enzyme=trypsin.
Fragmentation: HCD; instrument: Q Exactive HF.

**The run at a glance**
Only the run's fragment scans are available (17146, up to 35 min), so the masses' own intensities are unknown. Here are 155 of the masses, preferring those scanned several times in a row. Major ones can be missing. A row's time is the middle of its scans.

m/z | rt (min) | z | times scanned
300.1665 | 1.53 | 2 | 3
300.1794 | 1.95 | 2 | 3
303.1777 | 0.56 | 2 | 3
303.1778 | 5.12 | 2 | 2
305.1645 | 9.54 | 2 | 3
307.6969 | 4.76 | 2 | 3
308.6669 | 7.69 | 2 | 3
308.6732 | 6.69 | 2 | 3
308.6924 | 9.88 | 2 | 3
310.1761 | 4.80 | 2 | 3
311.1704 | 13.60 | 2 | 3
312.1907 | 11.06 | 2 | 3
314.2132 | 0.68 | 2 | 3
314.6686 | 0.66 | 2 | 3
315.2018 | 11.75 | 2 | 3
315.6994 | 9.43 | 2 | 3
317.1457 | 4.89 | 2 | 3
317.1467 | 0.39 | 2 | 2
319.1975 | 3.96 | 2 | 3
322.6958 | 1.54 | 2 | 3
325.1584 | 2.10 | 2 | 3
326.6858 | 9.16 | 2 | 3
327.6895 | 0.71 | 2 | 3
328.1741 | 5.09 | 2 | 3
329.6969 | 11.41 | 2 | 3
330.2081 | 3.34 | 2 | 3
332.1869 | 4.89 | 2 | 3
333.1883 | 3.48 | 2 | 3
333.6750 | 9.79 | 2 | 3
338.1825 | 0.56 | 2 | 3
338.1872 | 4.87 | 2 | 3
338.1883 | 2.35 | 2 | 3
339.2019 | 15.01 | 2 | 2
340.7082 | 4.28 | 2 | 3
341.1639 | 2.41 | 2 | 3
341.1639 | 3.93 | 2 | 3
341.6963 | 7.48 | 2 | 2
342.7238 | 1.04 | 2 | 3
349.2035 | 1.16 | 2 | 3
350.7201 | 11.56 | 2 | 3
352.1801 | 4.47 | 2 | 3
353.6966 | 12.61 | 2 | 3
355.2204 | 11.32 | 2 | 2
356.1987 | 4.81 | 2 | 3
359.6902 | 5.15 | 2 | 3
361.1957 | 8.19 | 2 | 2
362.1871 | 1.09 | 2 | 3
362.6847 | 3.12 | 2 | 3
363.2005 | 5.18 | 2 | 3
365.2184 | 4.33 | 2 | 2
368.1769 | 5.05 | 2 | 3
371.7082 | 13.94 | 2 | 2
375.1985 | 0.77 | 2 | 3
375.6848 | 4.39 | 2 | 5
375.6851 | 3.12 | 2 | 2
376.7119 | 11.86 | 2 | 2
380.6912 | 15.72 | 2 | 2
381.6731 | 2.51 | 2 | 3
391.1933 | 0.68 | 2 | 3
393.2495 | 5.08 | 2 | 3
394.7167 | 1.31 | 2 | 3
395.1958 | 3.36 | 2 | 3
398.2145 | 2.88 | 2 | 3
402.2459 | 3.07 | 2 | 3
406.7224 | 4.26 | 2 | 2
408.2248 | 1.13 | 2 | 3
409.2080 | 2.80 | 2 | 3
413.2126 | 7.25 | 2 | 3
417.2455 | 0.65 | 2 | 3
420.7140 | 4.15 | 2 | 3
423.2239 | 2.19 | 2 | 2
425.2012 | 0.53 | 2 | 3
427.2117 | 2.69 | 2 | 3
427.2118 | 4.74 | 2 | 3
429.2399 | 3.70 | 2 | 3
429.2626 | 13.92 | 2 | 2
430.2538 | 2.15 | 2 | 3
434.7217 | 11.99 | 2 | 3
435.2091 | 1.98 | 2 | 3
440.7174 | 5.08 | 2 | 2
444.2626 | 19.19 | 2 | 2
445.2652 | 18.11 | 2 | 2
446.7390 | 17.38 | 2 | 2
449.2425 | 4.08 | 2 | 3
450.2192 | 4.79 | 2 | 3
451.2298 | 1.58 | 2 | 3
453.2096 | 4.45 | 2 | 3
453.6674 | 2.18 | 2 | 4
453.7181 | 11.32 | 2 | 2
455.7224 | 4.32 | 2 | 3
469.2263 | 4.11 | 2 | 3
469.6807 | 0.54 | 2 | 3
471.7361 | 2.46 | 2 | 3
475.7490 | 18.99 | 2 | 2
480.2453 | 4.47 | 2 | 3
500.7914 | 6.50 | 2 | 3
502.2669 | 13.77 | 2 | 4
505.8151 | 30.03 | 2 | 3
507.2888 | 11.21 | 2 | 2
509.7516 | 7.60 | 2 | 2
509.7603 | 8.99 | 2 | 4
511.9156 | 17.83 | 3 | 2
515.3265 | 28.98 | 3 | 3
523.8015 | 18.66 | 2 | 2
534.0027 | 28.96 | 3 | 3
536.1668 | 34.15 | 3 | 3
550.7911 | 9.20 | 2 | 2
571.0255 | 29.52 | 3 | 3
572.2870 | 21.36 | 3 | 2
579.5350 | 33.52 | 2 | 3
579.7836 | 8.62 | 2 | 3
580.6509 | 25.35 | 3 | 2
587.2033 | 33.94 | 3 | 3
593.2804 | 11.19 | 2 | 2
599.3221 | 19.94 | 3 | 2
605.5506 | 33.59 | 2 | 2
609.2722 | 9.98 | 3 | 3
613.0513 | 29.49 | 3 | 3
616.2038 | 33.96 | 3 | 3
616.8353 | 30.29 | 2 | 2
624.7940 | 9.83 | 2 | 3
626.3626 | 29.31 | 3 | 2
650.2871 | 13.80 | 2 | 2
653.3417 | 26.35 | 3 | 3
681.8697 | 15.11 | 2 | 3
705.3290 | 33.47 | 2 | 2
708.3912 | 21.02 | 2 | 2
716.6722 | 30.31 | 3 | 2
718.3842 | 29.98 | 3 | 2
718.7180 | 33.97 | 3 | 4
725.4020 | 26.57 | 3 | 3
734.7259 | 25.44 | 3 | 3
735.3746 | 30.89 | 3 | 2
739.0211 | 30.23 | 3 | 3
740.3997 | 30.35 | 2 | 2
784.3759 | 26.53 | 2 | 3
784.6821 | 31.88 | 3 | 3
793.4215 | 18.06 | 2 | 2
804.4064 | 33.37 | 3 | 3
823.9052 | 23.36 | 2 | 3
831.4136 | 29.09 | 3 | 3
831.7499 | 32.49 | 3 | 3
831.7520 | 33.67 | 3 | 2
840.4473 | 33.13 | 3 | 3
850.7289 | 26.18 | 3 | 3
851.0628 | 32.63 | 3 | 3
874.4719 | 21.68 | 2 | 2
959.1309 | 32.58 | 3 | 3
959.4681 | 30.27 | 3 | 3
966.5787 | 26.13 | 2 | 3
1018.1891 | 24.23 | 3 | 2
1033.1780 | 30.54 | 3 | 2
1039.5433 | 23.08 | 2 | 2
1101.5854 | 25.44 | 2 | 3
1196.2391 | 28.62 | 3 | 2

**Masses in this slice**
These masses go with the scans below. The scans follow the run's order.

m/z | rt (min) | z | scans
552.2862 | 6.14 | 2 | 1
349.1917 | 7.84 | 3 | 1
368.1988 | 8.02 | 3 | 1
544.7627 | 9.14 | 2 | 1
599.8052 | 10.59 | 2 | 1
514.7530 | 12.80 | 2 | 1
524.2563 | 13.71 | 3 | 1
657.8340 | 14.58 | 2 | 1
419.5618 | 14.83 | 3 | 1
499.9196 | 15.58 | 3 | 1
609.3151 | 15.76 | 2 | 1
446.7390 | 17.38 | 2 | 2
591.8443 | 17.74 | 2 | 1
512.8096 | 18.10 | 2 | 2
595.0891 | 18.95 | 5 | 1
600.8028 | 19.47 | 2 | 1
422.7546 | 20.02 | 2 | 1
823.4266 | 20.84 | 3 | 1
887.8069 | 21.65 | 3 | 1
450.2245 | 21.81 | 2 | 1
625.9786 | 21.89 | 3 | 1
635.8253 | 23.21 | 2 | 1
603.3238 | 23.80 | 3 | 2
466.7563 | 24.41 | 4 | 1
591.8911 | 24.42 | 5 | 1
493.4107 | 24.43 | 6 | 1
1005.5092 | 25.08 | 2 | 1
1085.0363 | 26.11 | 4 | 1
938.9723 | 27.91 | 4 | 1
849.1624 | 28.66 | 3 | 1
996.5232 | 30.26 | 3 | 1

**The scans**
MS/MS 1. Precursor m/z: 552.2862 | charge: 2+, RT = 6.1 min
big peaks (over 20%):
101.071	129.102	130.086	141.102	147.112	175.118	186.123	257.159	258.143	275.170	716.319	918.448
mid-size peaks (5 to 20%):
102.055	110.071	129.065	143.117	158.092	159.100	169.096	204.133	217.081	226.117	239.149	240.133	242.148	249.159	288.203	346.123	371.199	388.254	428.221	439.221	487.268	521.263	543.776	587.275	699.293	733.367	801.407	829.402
Matched peaks:
101.071  immonium Q
102.055  immonium E
129.102  y1-H2O
130.086  y1-NH3
147.112  y1
186.123  b1
217.081  internal SE
226.117  b2-NH3
242.148  internal IQ
257.159  y2-H2O
258.143  y2-NH3
275.170  y2
346.123  internal SEE
371.199  b3
388.254  y3
543.776  p-NH3²⁺
587.275  b5
699.293  b6-NH3
716.319  b6
733.367  y6
801.407  a7
829.402  b7
918.448  y8
Assignment: (+57.02)-KGQSEEIQK
Certainty: possible, 60%
Other possibilities: K(+57.02)GQSEEIQK (unlikely, 15%); none of these (unlikely, 25%)
The fragments leave the site open.

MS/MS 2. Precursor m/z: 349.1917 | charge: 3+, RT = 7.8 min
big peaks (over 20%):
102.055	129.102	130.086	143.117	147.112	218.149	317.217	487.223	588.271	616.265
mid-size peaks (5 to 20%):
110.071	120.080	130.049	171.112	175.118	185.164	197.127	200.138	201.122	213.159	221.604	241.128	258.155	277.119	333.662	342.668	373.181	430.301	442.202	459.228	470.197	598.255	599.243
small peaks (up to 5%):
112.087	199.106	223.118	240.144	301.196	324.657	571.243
Matched peaks:
102.055  immonium E
112.087  immonium R-NH3
129.102  y1-H2O
130.086  y1-NH3
143.117  internal VA-CO
147.112  y1
171.112  internal VA
185.164  internal IV-CO
200.138  y2-H2O
201.122  y2-NH3
213.159  internal IV
218.149  y2
240.144  b2-H2O
241.128  b2-NH3
258.155  b2
317.217  y3
373.181  b3
430.301  y4
459.228  a4
470.197  b4-NH3
487.223  b4
588.271  a5
598.255  b5-H2O
599.243  b5-NH3
616.265  b5
Assignment: TRDNEIVAK
Certainty: confident, 99%

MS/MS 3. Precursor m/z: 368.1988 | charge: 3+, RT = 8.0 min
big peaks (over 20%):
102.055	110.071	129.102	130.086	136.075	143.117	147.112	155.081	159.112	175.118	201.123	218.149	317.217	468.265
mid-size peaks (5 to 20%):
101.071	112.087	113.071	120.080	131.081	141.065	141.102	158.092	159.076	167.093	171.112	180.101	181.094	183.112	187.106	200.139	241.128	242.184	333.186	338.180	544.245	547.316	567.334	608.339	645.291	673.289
Relative to scan 2, the neutral mass is about 57.02 Da heavier. Shared peaks include that scan's y1, y2 and y3. Shifted by that mass: scan 2's b4 to 544.245, b5 to 673.289.
Matched peaks:
102.055  immonium E
112.087  immonium R-NH3
129.102  y1-H2O
130.086  y1-NH3
131.081  a1
147.112  y1
158.092  b2²⁺
159.076  b1
159.112  y3²⁺
200.139  y2-H2O
201.123  y2-NH3
218.149  y2
317.217  y3
544.245  b4
645.291  a5
673.289  b5
Assignment: (+57.02)-TRDNEIVAK
Certainty: likely, 65%
Other possibilities: TRD(+57.02)NEIVAK (unlikely, 15%); none of these (unlikely, 20%)
The fragments leave the site open.

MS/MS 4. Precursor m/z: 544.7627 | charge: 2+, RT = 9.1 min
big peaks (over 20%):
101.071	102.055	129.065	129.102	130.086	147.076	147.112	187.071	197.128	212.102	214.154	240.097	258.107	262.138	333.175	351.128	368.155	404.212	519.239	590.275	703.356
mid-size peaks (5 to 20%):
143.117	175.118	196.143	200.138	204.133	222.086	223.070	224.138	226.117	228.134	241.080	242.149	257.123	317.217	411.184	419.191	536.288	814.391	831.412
Matched peaks:
101.071  immonium Q
102.055  a1
129.102  y1-H2O
130.086  y1-NH3
147.112  y1
187.071  internal AD
214.154  internal QI-CO
240.097  b2-H2O
241.080  b2-NH3
242.149  internal QI
257.123  internal QQ
258.107  b2
262.138  y2
333.175  y3
368.155  b3-H2O
404.212  y4
519.239  y5
590.275  y6
703.356  y7
814.391  y8-NH3
831.412  y8
Assignment: EQQIADAADK
Certainty: confident, 99%

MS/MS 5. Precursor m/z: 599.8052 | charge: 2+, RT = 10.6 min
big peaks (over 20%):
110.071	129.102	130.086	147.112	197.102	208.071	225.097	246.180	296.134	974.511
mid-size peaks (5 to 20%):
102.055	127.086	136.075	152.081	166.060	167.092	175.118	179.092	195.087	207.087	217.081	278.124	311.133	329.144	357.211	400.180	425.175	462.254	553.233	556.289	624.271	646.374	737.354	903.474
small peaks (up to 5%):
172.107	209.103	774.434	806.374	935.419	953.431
Matched peaks:
102.055  immonium E
110.071  immonium H
129.102  y1-H2O
130.086  y1-NH3
147.112  y1
197.102  a2
207.087  b2-H2O
209.103  internal HA
217.081  internal SE
225.097  b2
246.180  y2
278.124  b3-H2O
296.134  b3
311.133  internal AEQ-H2O
329.144  internal AEQ
357.211  y3-H2O
400.180  internal AEQA
425.175  b4
462.254  y4
553.233  b5
556.289  y10²⁺
624.271  b6
646.374  y6
737.354  b7
774.434  y7
806.374  b8-H2O
903.474  y8
935.419  b9-H2O
953.431  b9
974.511  y9
Assignment: SHAEQALSEVK
Certainty: confident, 99%

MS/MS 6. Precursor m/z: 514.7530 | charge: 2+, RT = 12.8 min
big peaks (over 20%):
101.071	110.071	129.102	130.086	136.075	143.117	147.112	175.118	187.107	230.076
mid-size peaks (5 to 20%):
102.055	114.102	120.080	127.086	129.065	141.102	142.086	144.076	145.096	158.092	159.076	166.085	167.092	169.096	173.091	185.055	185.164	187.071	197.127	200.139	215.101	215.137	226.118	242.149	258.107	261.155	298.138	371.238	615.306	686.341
Matched peaks: -
Assignment: unassigned

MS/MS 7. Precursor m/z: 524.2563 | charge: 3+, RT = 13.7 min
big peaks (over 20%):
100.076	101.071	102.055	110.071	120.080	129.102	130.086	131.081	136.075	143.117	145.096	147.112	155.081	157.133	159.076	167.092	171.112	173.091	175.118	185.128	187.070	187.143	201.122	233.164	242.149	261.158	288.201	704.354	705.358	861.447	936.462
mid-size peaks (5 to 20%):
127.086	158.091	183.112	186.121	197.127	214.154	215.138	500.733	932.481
Matched peaks:
102.055  immonium E
110.071  immonium H
145.096  a2
155.081  b2-H2O
158.091  y1-NH3
173.091  b2
175.118  y1
288.201  y2
500.733  y8²⁺
936.462  y8-CH4SO
Assignment: ATLGEVGNAEH(+57.02)M(+15.99)LR
Certainty: unlikely, 35%
Other possibilities: none of these (likely, 65%)

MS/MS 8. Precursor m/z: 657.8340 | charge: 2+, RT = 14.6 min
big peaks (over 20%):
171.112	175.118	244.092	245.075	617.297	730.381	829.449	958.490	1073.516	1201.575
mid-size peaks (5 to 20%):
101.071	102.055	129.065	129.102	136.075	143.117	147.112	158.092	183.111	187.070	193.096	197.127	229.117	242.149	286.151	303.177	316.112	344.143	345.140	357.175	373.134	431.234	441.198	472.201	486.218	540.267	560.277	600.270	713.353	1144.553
Matched peaks:
101.071  immonium Q
102.055  immonium E
129.065  internal GA
143.117  a2
158.092  y1-NH3
171.112  b2
175.118  y1
187.070  internal AD
229.117  internal EV
242.149  b3
244.092  internal GAD
245.075  internal DE
286.151  y2-NH3
303.177  y2
316.112  internal ADE
344.143  internal DEV
357.175  b4
373.134  internal GADE
431.234  y3
486.218  b5
560.277  y4
600.270  y5-NH3
617.297  y5
713.353  y6-NH3
730.381  y6
829.449  y7
958.490  y8
1073.516  y9
1144.553  y10
1201.575  y11
Assignment: IGADEVLGEQQR
Certainty: confident, 99%

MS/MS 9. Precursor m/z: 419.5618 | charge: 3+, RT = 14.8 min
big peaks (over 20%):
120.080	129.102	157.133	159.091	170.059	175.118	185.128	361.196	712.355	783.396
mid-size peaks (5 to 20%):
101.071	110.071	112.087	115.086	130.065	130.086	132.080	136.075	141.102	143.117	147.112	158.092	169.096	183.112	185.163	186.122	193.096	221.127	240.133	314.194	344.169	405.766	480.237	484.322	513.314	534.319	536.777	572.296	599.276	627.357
Matched peaks:
112.087  immonium R-NH3
157.133  a2
158.092  y1-NH3
159.091  immonium W
175.118  y1
185.128  b2
344.169  y2-NH3
361.196  y2
480.237  y7²⁺
536.777  y8²⁺
572.296  y9²⁺
712.355  y5-NH3
Assignment: IAITERPDWR
Certainty: probable, 95%

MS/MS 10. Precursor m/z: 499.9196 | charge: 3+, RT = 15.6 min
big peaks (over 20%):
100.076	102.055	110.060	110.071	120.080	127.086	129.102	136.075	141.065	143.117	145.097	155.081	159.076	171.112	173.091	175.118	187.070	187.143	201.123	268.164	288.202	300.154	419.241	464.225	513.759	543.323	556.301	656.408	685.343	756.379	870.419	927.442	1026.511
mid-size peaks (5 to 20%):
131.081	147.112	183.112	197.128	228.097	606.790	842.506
Matched peaks:
102.055  immonium E
110.071  immonium H
143.117  internal LG-CO
145.097  a2
155.081  b2-H2O
159.076  internal GE-CO
171.112  internal LG
173.091  b2
175.118  y1
187.070  internal GE
268.164  b3-H2O
288.202  y2
300.154  internal LGE
419.241  y3
464.225  y8²⁺
513.759  y9²⁺
556.301  y4
606.790  y11²⁺
685.343  y5
756.379  y6
870.419  y7
927.442  y8
1026.511  y9
Assignment: ATLGEVGNAEHMLR
Certainty: confident, 99%

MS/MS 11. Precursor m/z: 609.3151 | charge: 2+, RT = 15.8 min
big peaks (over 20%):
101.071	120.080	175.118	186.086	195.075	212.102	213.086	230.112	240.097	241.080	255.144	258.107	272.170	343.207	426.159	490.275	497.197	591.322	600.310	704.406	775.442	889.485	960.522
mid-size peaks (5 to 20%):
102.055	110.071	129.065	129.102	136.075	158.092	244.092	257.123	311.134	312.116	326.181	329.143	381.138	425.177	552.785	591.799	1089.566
Matched peaks:
101.071  a1
102.055  immonium E
120.080  immonium F
158.092  y1-NH3
175.118  y1
186.086  internal AN
230.112  a2
240.097  b2-H2O
241.080  b2-NH3
255.144  y2-NH3
257.123  internal ANA
258.107  b2
272.170  y2
311.134  b3-H2O
312.116  b3-NH3
326.181  y3-NH3
329.143  b3
343.207  y3
425.177  b4-H2O
426.159  b4-NH3
490.275  y4
497.197  b5-NH3
591.322  y5
600.310  p-H2O²⁺
704.406  y6
775.442  y7
889.485  y8
960.522  y9
1089.566  y10
Assignment: QEANALTFAPR
Certainty: confident, 99%

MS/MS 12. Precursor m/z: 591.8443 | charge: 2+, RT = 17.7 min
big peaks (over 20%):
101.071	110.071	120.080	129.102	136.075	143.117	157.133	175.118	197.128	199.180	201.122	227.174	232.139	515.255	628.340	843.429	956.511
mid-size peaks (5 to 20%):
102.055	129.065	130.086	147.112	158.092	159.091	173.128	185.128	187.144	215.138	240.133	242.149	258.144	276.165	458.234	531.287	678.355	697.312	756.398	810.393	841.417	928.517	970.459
Matched peaks:
101.071  immonium Q
102.055  immonium E
158.092  y1-NH3
175.118  y1
199.180  a2
227.174  b2
232.139  y2
458.234  y4
515.255  y5
628.340  y6
756.398  y7
843.429  y8
956.511  y9
Assignment: LILSQLGPEGR
Certainty: confident, 99%

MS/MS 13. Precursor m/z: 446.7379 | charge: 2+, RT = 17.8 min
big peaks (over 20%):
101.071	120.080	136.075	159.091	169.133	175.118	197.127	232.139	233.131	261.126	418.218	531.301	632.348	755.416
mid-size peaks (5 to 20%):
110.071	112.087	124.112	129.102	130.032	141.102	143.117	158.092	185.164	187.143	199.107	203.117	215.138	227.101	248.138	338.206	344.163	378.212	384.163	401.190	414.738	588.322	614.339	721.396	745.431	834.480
Matched peaks:
112.087  immonium R-NH3
158.092  y1-NH3
159.091  immonium W
175.118  y1
187.143  internal LT-CO
197.127  b2-CH4SO
215.138  internal LT
232.139  y2
233.131  a2
261.126  b2
344.163  b3-H2O
401.190  y3-NH3
414.738  p-CH4SO²⁺
418.218  y3
531.301  y4
614.339  y5-H2O
632.348  y5
745.431  y6
Assignment: M(+15.99)LTIWGR
Certainty: confident, 99%

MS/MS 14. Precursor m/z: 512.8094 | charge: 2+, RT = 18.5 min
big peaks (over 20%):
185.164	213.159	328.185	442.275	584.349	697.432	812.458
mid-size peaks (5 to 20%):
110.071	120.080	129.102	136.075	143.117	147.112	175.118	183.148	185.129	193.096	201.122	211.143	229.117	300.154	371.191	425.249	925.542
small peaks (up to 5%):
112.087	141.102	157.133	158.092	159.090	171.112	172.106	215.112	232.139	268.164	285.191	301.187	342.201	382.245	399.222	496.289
Matched peaks:
112.087  immonium R-NH3
143.117  internal IG-CO
157.133  internal LA-CO
158.092  y1-NH3
171.112  internal IG
175.118  y1
183.148  internal PI-CO
185.129  internal LA
185.164  a2
201.122  internal LD-CO
211.143  internal PI
213.159  b2
215.112  y2-NH3
229.117  internal LD
232.139  y2
268.164  internal PIG
300.154  internal DLA
328.185  b3
342.201  internal LDL
371.191  internal DLAA
425.249  y4-NH3
442.275  y4
496.289  y5-NH3
584.349  y6
697.432  y7
812.458  y8
925.542  y9
Assignment: VLDLAAPIGR
Certainty: confident, 99%

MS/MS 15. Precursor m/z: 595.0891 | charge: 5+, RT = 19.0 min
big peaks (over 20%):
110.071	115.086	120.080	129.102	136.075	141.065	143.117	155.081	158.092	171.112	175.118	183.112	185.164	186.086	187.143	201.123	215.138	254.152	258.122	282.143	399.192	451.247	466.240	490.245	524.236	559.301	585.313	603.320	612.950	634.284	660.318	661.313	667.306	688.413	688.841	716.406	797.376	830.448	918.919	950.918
Matched peaks:
110.071  immonium H
120.080  immonium F
136.075  immonium Y
143.117  internal AV-CO
158.092  y1-NH3
171.112  internal AV
175.118  y1
186.086  internal NA
187.143  internal TL-CO
215.138  internal TL
399.192  y6²⁺
451.247  b8²⁺
466.240  y3
585.313  b5-H2O
603.320  b5
634.284  y15³⁺
660.318  y5
667.306  y16³⁺
688.413  a6
688.841  y11²⁺
716.406  b6
797.376  y6
830.448  b7
918.919  y15-CH4SO²⁺
950.918  y15²⁺
Assignment: RPFTTLNAAVDDM(+15.99)FHTLIDHGHYQR
Certainty: probable, 90%

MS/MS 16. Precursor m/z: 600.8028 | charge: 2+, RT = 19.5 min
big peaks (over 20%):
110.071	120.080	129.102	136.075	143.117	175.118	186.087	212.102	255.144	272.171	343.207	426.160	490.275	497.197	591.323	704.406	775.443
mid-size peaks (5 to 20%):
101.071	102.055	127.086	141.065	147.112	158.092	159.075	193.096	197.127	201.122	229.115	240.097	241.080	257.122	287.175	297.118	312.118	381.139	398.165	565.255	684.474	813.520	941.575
Against scan 11, the neutral mass is about 17.02 Da lighter. The peaks in common include that scan's y1, y2, y3, y4, y5, y6 and y7. Shifted by that mass: scan 11's b2 to 241.080, b3 to 312.118.
Matched peaks:
101.071  immonium Q
102.055  immonium E
120.080  immonium F
158.092  y1-NH3
175.118  y1
186.087  internal AN
241.080  b2
255.144  y2-NH3
257.122  internal ANA
272.171  y2
312.118  b3
343.207  y3
398.165  a4
426.160  b4
490.275  y4
497.197  b5
591.323  y5
704.406  y6
775.443  y7
Assignment: (-17.03)-QEANALTFAPR
Certainty: confident, 99%

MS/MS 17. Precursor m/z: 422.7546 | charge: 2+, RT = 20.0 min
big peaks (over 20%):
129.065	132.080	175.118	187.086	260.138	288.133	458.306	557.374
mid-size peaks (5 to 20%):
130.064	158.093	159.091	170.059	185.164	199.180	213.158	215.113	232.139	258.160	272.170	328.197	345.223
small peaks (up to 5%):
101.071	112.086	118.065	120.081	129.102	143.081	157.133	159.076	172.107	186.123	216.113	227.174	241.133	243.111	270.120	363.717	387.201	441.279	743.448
Matched peaks:
112.086  immonium R-NH3
158.093  y1-NH3
159.091  immonium W
175.118  y1
185.164  internal VL-CO
199.180  internal LL-CO
213.158  internal VL
215.113  y2-NH3
227.174  internal LL
232.139  y2
260.138  a2
270.120  b2-H2O
288.133  b2
328.197  y3-NH3
345.223  y3
363.717  y6-NH3²⁺
387.201  b3
441.279  y4-NH3
458.306  y4
557.374  y5
743.448  y6
Assignment: TWVLLGR
Certainty: confident, 99%

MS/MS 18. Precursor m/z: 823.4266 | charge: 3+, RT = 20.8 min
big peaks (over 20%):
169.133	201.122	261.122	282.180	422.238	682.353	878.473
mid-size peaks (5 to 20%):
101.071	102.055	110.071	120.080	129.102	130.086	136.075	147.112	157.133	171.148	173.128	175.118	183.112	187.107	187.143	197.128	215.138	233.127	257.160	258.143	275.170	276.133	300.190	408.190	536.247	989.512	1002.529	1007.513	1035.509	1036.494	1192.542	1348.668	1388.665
Matched peaks:
101.071  immonium Q
102.055  immonium E
120.080  immonium F
129.102  y1-H2O
130.086  y1-NH3
136.075  immonium Y
147.112  y1
169.133  internal PV-CO
173.128  a2
183.112  b2-H2O
187.107  internal SV
187.143  internal TL-CO
197.128  internal PV
201.122  b2
215.138  internal TL
233.127  internal PY-CO
257.160  y2-H2O
258.143  y2-NH3
261.122  internal PY
275.170  y2
276.133  internal FQ
282.180  b3-H2O
300.190  b3
408.190  internal PYF
422.238  y3
536.247  internal PYFQ
682.353  y5
878.473  y7
989.512  y8-H2O
1007.513  y8
1035.509  y17²⁺
1348.668  b12
Assignment: ISVVGVYRDEETLEPVPYFQK
Certainty: confident, 99%

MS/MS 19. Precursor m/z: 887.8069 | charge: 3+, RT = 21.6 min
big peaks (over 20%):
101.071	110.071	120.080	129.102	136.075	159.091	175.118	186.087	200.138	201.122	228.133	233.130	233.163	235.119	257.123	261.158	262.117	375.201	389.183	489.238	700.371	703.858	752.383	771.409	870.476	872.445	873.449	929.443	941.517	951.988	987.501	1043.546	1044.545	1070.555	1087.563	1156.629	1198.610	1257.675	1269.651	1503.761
Matched peaks:
101.071  immonium Q
110.071  immonium H
120.080  immonium F
175.118  y1
186.087  internal GQ
200.138  internal NL-CO
201.122  internal LS
228.133  internal NL
233.163  a2
235.119  internal PH
257.123  internal AGQ
261.158  b2
262.117  internal FN
375.201  b3
700.371  y8
703.858  y15²⁺
752.383  y16²⁺
771.409  y9
870.476  y10
941.517  y11
951.988  y20²⁺
987.501  y21²⁺
1070.555  y12
1087.563  y23²⁺
1198.610  y13
1269.651  y14
1503.761  y16
Assignment: LFNLSLAGQLTPHAQEAVATAAGAGPR
Certainty: confident, 99%

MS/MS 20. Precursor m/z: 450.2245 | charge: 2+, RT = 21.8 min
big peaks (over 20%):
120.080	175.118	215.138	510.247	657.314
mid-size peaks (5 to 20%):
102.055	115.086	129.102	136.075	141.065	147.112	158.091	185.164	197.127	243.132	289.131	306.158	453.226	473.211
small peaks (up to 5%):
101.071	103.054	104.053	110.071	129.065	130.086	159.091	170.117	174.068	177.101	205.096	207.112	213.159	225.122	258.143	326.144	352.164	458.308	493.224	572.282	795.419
Matched peaks:
102.055  a1
104.053  immonium M
120.080  immonium F
158.091  y1-NH3
175.118  y1
177.101  internal FG-CO
205.096  internal FG
215.138  a2
225.122  b2-H2O
243.132  b2
289.131  y2-NH3
306.158  y2
352.164  internal FGF
453.226  y3
493.224  y4-NH3
510.247  y4
657.314  y5
Assignment: ELFGFMR
Certainty: confident, 99%

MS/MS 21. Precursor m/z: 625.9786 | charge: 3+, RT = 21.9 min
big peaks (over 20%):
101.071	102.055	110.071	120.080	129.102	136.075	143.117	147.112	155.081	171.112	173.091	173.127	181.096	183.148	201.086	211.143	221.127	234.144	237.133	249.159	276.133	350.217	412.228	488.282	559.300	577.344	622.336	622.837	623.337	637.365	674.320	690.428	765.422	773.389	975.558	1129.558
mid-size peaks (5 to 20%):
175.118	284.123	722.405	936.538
Matched peaks:
101.071  immonium Q
102.055  immonium E
110.071  immonium H
120.080  immonium F
129.102  y1-H2O
147.112  y1
173.091  a2
201.086  b2
284.123  b3-H2O
412.228  y3
559.300  y4
674.320  y5
773.389  y6
1129.558  y10
Assignment: AETFQAVADAVVDFHQK
Certainty: probable, 90%

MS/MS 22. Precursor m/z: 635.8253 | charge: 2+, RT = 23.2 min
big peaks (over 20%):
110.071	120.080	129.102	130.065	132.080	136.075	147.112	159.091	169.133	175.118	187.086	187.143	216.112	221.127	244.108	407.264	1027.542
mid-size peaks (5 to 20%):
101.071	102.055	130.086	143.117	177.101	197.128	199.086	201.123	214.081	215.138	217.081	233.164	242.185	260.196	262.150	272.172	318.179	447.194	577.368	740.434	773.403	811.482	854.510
Matched peaks:
102.055  immonium E
120.080  immonium F
129.102  y1-H2O
130.086  y1-NH3
136.075  immonium Y
147.112  y1
159.091  immonium W
216.112  a2
217.081  internal SE
242.185  y2-H2O
244.108  b2
260.196  y2
318.179  internal GLF
407.264  y3
577.368  y5
740.434  y6
1027.542  y9
Assignment: GWSEAYGLFLK
Certainty: confident, 99%

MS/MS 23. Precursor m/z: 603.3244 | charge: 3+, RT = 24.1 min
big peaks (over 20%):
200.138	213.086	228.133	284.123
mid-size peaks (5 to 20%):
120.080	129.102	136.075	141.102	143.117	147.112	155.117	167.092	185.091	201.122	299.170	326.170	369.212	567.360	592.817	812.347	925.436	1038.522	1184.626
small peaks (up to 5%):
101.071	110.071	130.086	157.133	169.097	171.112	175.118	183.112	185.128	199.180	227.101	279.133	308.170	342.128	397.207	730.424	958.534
Matched peaks:
129.102  y1-H2O
130.086  y1-NH3
136.075  immonium Y
147.112  y1
369.212  a3
397.207  b3
592.817  b11²⁺
1184.626  b11
Assignment: (+57.02)-ELPISAAVKM(+15.99)ALSNYK
Certainty: unlikely, 25%
Other possibilities: none of these (likely, 75%)

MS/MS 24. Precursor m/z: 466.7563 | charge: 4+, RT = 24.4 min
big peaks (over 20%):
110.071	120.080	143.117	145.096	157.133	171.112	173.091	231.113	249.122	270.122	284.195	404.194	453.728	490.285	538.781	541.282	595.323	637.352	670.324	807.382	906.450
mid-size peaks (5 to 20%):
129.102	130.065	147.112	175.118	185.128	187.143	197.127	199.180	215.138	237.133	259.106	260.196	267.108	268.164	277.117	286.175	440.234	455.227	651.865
Matched peaks:
110.071  immonium H
120.080  immonium F
143.117  internal LG-CO
145.096  internal TA-CO
157.133  internal AL-CO
171.112  internal LG
173.091  internal TA
175.118  y1
185.128  internal AL
187.143  internal LT-CO
197.127  internal LT-H2O
215.138  internal LT
237.133  internal VH
249.122  a2
259.106  b2-H2O
267.108  internal HE
268.164  internal LTA-H2O
277.117  b2
284.195  internal LLG
286.175  internal LTA
404.194  y7²⁺
440.234  y4
453.728  y8²⁺
538.781  y10²⁺
541.282  y5
595.323  y11²⁺
651.865  y12²⁺
670.324  y6
807.382  y7
906.450  y8
Assignment: EFLTALLGIVHETGHAR
Certainty: confident, 99%

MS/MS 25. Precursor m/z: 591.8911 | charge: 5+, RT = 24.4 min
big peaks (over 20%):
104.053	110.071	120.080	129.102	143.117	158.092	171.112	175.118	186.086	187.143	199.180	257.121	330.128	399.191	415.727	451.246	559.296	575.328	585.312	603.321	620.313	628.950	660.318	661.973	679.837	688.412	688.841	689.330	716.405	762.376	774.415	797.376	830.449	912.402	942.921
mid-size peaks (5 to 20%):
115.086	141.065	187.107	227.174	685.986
Relative to scan 15, the neutral mass is about 15.99 Da lighter. The peaks in common include that scan's b6, b7, b8²⁺, y1, y5, y6, y6²⁺ and y11²⁺. Moved by the same mass, divided by the ion's charge: that scan's y15²⁺ to 942.921, y15³⁺ to 628.950, y16³⁺ to 661.973.
Matched peaks:
104.053  immonium M
110.071  immonium H
120.080  immonium F
143.117  internal AV-CO
158.092  y1-NH3
171.112  internal AV
175.118  y1
186.086  internal NA
199.180  internal LI-CO
227.174  internal LI
257.121  internal NAA
330.128  internal VDD
399.191  y6²⁺
415.727  b7²⁺
451.246  b8²⁺
575.328  a5
585.312  b5-H2O
603.321  b5
620.313  y10²⁺
628.950  y15³⁺
660.318  y5
661.973  y16³⁺
679.837  y11-H2O²⁺
688.412  a6
688.841  y11²⁺
716.405  b6
762.376  y12²⁺
797.376  y6
830.449  b7
912.402  y7
942.921  y15²⁺
Assignment: RPFTTLNAAVDDMFHTLIDHGHYQR
Certainty: confident, 99%

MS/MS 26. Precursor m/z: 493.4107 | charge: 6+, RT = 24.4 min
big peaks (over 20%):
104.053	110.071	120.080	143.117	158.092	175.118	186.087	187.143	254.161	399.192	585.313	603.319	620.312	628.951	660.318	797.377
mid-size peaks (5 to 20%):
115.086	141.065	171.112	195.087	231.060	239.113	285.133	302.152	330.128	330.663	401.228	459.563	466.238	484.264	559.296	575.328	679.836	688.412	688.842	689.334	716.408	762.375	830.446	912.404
The same neutral mass as scan 25, at another charge and at about the same time. Shared peaks include scan 25's y5, y6, y6²⁺, y7, y10²⁺, y11²⁺, y12²⁺ and y15³⁺.
Matched peaks:
104.053  immonium M
110.071  immonium H
120.080  immonium F
143.117  internal AV-CO
158.092  y1-NH3
171.112  internal AV
175.118  y1
186.087  internal NA
195.087  internal HG
231.060  internal DD
239.113  internal HT
254.161  b2
285.133  internal FH
302.152  y4²⁺
330.128  internal VDD
330.663  y5²⁺
399.192  y6²⁺
401.228  b3
459.563  y11³⁺
466.238  y3
484.264  b4-H2O
575.328  a5
585.313  b5-H2O
603.319  b5
620.312  y10²⁺
628.951  y15³⁺
660.318  y5
679.836  y11-H2O²⁺
688.412  a6
688.842  y11²⁺
716.408  b6
762.375  y12²⁺
797.377  y6
830.446  b7
912.404  y7
Assignment: RPFTTLNAAVDDMFHTLIDHGHYQR
Certainty: confident, 99%

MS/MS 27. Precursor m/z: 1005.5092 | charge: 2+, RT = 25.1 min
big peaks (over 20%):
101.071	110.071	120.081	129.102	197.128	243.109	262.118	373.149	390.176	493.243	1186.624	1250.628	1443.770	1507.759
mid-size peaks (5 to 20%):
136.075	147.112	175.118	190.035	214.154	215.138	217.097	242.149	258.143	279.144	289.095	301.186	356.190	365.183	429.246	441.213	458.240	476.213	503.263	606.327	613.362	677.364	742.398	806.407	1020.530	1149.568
Matched peaks:
101.071  immonium Q
120.081  immonium F
129.102  y1-H2O
147.112  y1
197.128  internal LT-H2O
214.154  internal QI-CO
215.138  internal LT
242.149  internal QI
243.109  internal NQ
258.143  internal IGS
262.118  b2
301.186  y3-CH4SO
356.190  internal NQI
365.183  y3
373.149  b3-NH3
390.176  b3
429.246  y4-CH4SO
476.213  y4-NH3
493.243  y4
503.263  b4
606.327  y5
613.362  y6-CH4SO
677.364  y6
806.407  y7
1020.530  y9
1149.568  y10
1186.624  y11-CH4SO
1250.628  y11
1443.770  y14-CH4SO
1507.759  y14
Assignment: FNQIGSLTETLEAIQM(+15.99)AK
Certainty: confident, 99%

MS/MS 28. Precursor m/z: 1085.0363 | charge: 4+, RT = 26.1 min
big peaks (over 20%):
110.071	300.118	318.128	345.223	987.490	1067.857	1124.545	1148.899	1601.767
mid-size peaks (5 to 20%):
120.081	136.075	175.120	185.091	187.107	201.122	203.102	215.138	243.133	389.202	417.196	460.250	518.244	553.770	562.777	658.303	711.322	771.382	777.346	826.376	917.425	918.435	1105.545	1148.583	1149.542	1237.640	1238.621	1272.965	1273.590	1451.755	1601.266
Matched peaks: -
Assignment: unknown

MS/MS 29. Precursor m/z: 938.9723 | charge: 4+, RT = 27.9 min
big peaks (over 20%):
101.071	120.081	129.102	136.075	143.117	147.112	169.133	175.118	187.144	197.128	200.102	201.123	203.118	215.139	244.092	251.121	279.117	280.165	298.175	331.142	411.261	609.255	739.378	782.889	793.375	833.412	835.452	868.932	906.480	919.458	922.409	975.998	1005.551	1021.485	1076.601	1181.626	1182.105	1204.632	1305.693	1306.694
Matched peaks:
101.071  immonium Q
120.081  immonium F
129.102  y1-H2O
136.075  immonium Y
147.112  y1
169.133  internal PV-CO
187.144  internal TI-CO
197.128  internal PV
200.102  internal AQ
201.123  internal VT
215.139  internal TI
244.092  internal DQ
251.121  a2
279.117  b2
280.165  internal PVT-H2O
298.175  internal PVT
331.142  internal MAQ
411.261  internal PVTI
609.255  b5
739.378  y15²⁺
782.889  y16²⁺
793.375  b7
833.412  y17²⁺
835.452  y7
868.932  y18²⁺
906.480  y8
919.458  y19²⁺
922.409  b8
975.998  y20²⁺
1005.551  y9
1021.485  b9
1076.601  y10
1204.632  y12
1305.693  y13
1306.694  y13 13C
Assignment: FMAQMLAEVAGDQPVTILTATSGDTGAAVAHAFYGLK
Certainty: confident, 99%

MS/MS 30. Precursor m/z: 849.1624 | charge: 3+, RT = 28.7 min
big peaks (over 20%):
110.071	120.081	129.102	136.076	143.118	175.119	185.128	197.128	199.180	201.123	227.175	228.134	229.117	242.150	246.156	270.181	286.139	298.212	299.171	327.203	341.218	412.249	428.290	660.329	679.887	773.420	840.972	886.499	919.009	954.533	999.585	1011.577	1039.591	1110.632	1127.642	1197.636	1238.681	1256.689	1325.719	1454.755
Matched peaks:
110.071  immonium H
175.119  y1
185.128  internal LA
199.180  a2
227.175  b2
228.134  internal AGV
242.150  internal LAG
270.181  internal GVL
298.212  b3
299.171  internal AAGV
341.218  internal AGVL
840.972  y16²⁺
919.009  y18²⁺
954.533  y19²⁺
1039.591  y9
1110.632  y10
1127.642  b24-H2O²⁺
1238.681  y12
1325.719  y13
1454.755  y14
Assignment: ILAAGVLAGVLIESGAAHTIAETIVR
Certainty: probable, 90%

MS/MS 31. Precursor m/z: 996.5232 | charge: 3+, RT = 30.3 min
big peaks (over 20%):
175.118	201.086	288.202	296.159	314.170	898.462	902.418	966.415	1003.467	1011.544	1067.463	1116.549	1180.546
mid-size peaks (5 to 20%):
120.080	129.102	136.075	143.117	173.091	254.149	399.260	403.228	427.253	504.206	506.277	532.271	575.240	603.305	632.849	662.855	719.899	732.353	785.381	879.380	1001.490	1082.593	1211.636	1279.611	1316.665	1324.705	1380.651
Matched peaks:
136.075  immonium Y
173.091  a2
175.118  y1
201.086  b2
288.202  y2
296.159  b3-H2O
314.170  b3
399.260  a4
403.228  y3
427.253  b4
504.206  internal PYGAD
532.271  y4
575.240  internal PYGADA
603.305  y5
732.353  y6
879.380  y7
902.418  y8-CH4SO
966.415  y8
1001.490  b10
1003.467  y9-CH4SO
1067.463  y9
1116.549  y10-CH4SO
1180.546  y10
1211.636  b12
1279.611  y11
1316.665  y12-CH4SO
1324.705  b13
1380.651  y12
Assignment: EALLPYGADAPLLIAVTVLTSM(+15.99)EAEDLR
Certainty: confident, 99%

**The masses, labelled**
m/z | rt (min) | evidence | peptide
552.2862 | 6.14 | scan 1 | (+57.02)-KGQSEEIQK (uncertain)
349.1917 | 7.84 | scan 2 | TRDNEIVAK
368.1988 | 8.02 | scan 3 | (+57.02)-TRDNEIVAK (uncertain)
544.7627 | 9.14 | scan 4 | EQQIADAADK
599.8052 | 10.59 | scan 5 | SHAEQALSEVK
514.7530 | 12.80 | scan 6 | unassigned
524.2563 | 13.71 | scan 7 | ATLGEVGNAEH(+57.02)M(+15.99)LR (only a guess)
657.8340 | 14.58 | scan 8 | IGADEVLGEQQR
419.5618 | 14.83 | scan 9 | IAITERPDWR
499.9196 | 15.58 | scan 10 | ATLGEVGNAEHMLR
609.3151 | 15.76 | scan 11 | QEANALTFAPR
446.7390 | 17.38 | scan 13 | M(+15.99)LTIWGR
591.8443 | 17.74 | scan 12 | LILSQLGPEGR
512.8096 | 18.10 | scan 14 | VLDLAAPIGR
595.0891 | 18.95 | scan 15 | RPFTTLNAAVDDM(+15.99)FHTLIDHGHYQR
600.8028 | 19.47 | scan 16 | (-17.03)-QEANALTFAPR
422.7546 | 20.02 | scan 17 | TWVLLGR
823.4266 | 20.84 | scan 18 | ISVVGVYRDEETLEPVPYFQK
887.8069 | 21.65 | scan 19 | LFNLSLAGQLTPHAQEAVATAAGAGPR
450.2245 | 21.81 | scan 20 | ELFGFMR
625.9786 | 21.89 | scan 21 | AETFQAVADAVVDFHQK
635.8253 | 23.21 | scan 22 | GWSEAYGLFLK
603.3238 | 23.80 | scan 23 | (+57.02)-ELPISAAVKM(+15.99)ALSNYK (only a guess)
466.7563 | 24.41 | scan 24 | EFLTALLGIVHETGHAR
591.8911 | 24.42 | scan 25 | RPFTTLNAAVDDMFHTLIDHGHYQR
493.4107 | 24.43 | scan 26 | RPFTTLNAAVDDMFHTLIDHGHYQR
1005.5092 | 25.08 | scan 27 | FNQIGSLTETLEAIQM(+15.99)AK
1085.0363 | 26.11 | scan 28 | unassigned
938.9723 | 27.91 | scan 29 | FMAQMLAEVAGDQPVTILTATSGDTGAAVAHAFYGLK
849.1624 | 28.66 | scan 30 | ILAAGVLAGVLIESGAAHTIAETIVR
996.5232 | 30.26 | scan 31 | EALLPYGADAPLLIAVTVLTSM(+15.99)EAEDLR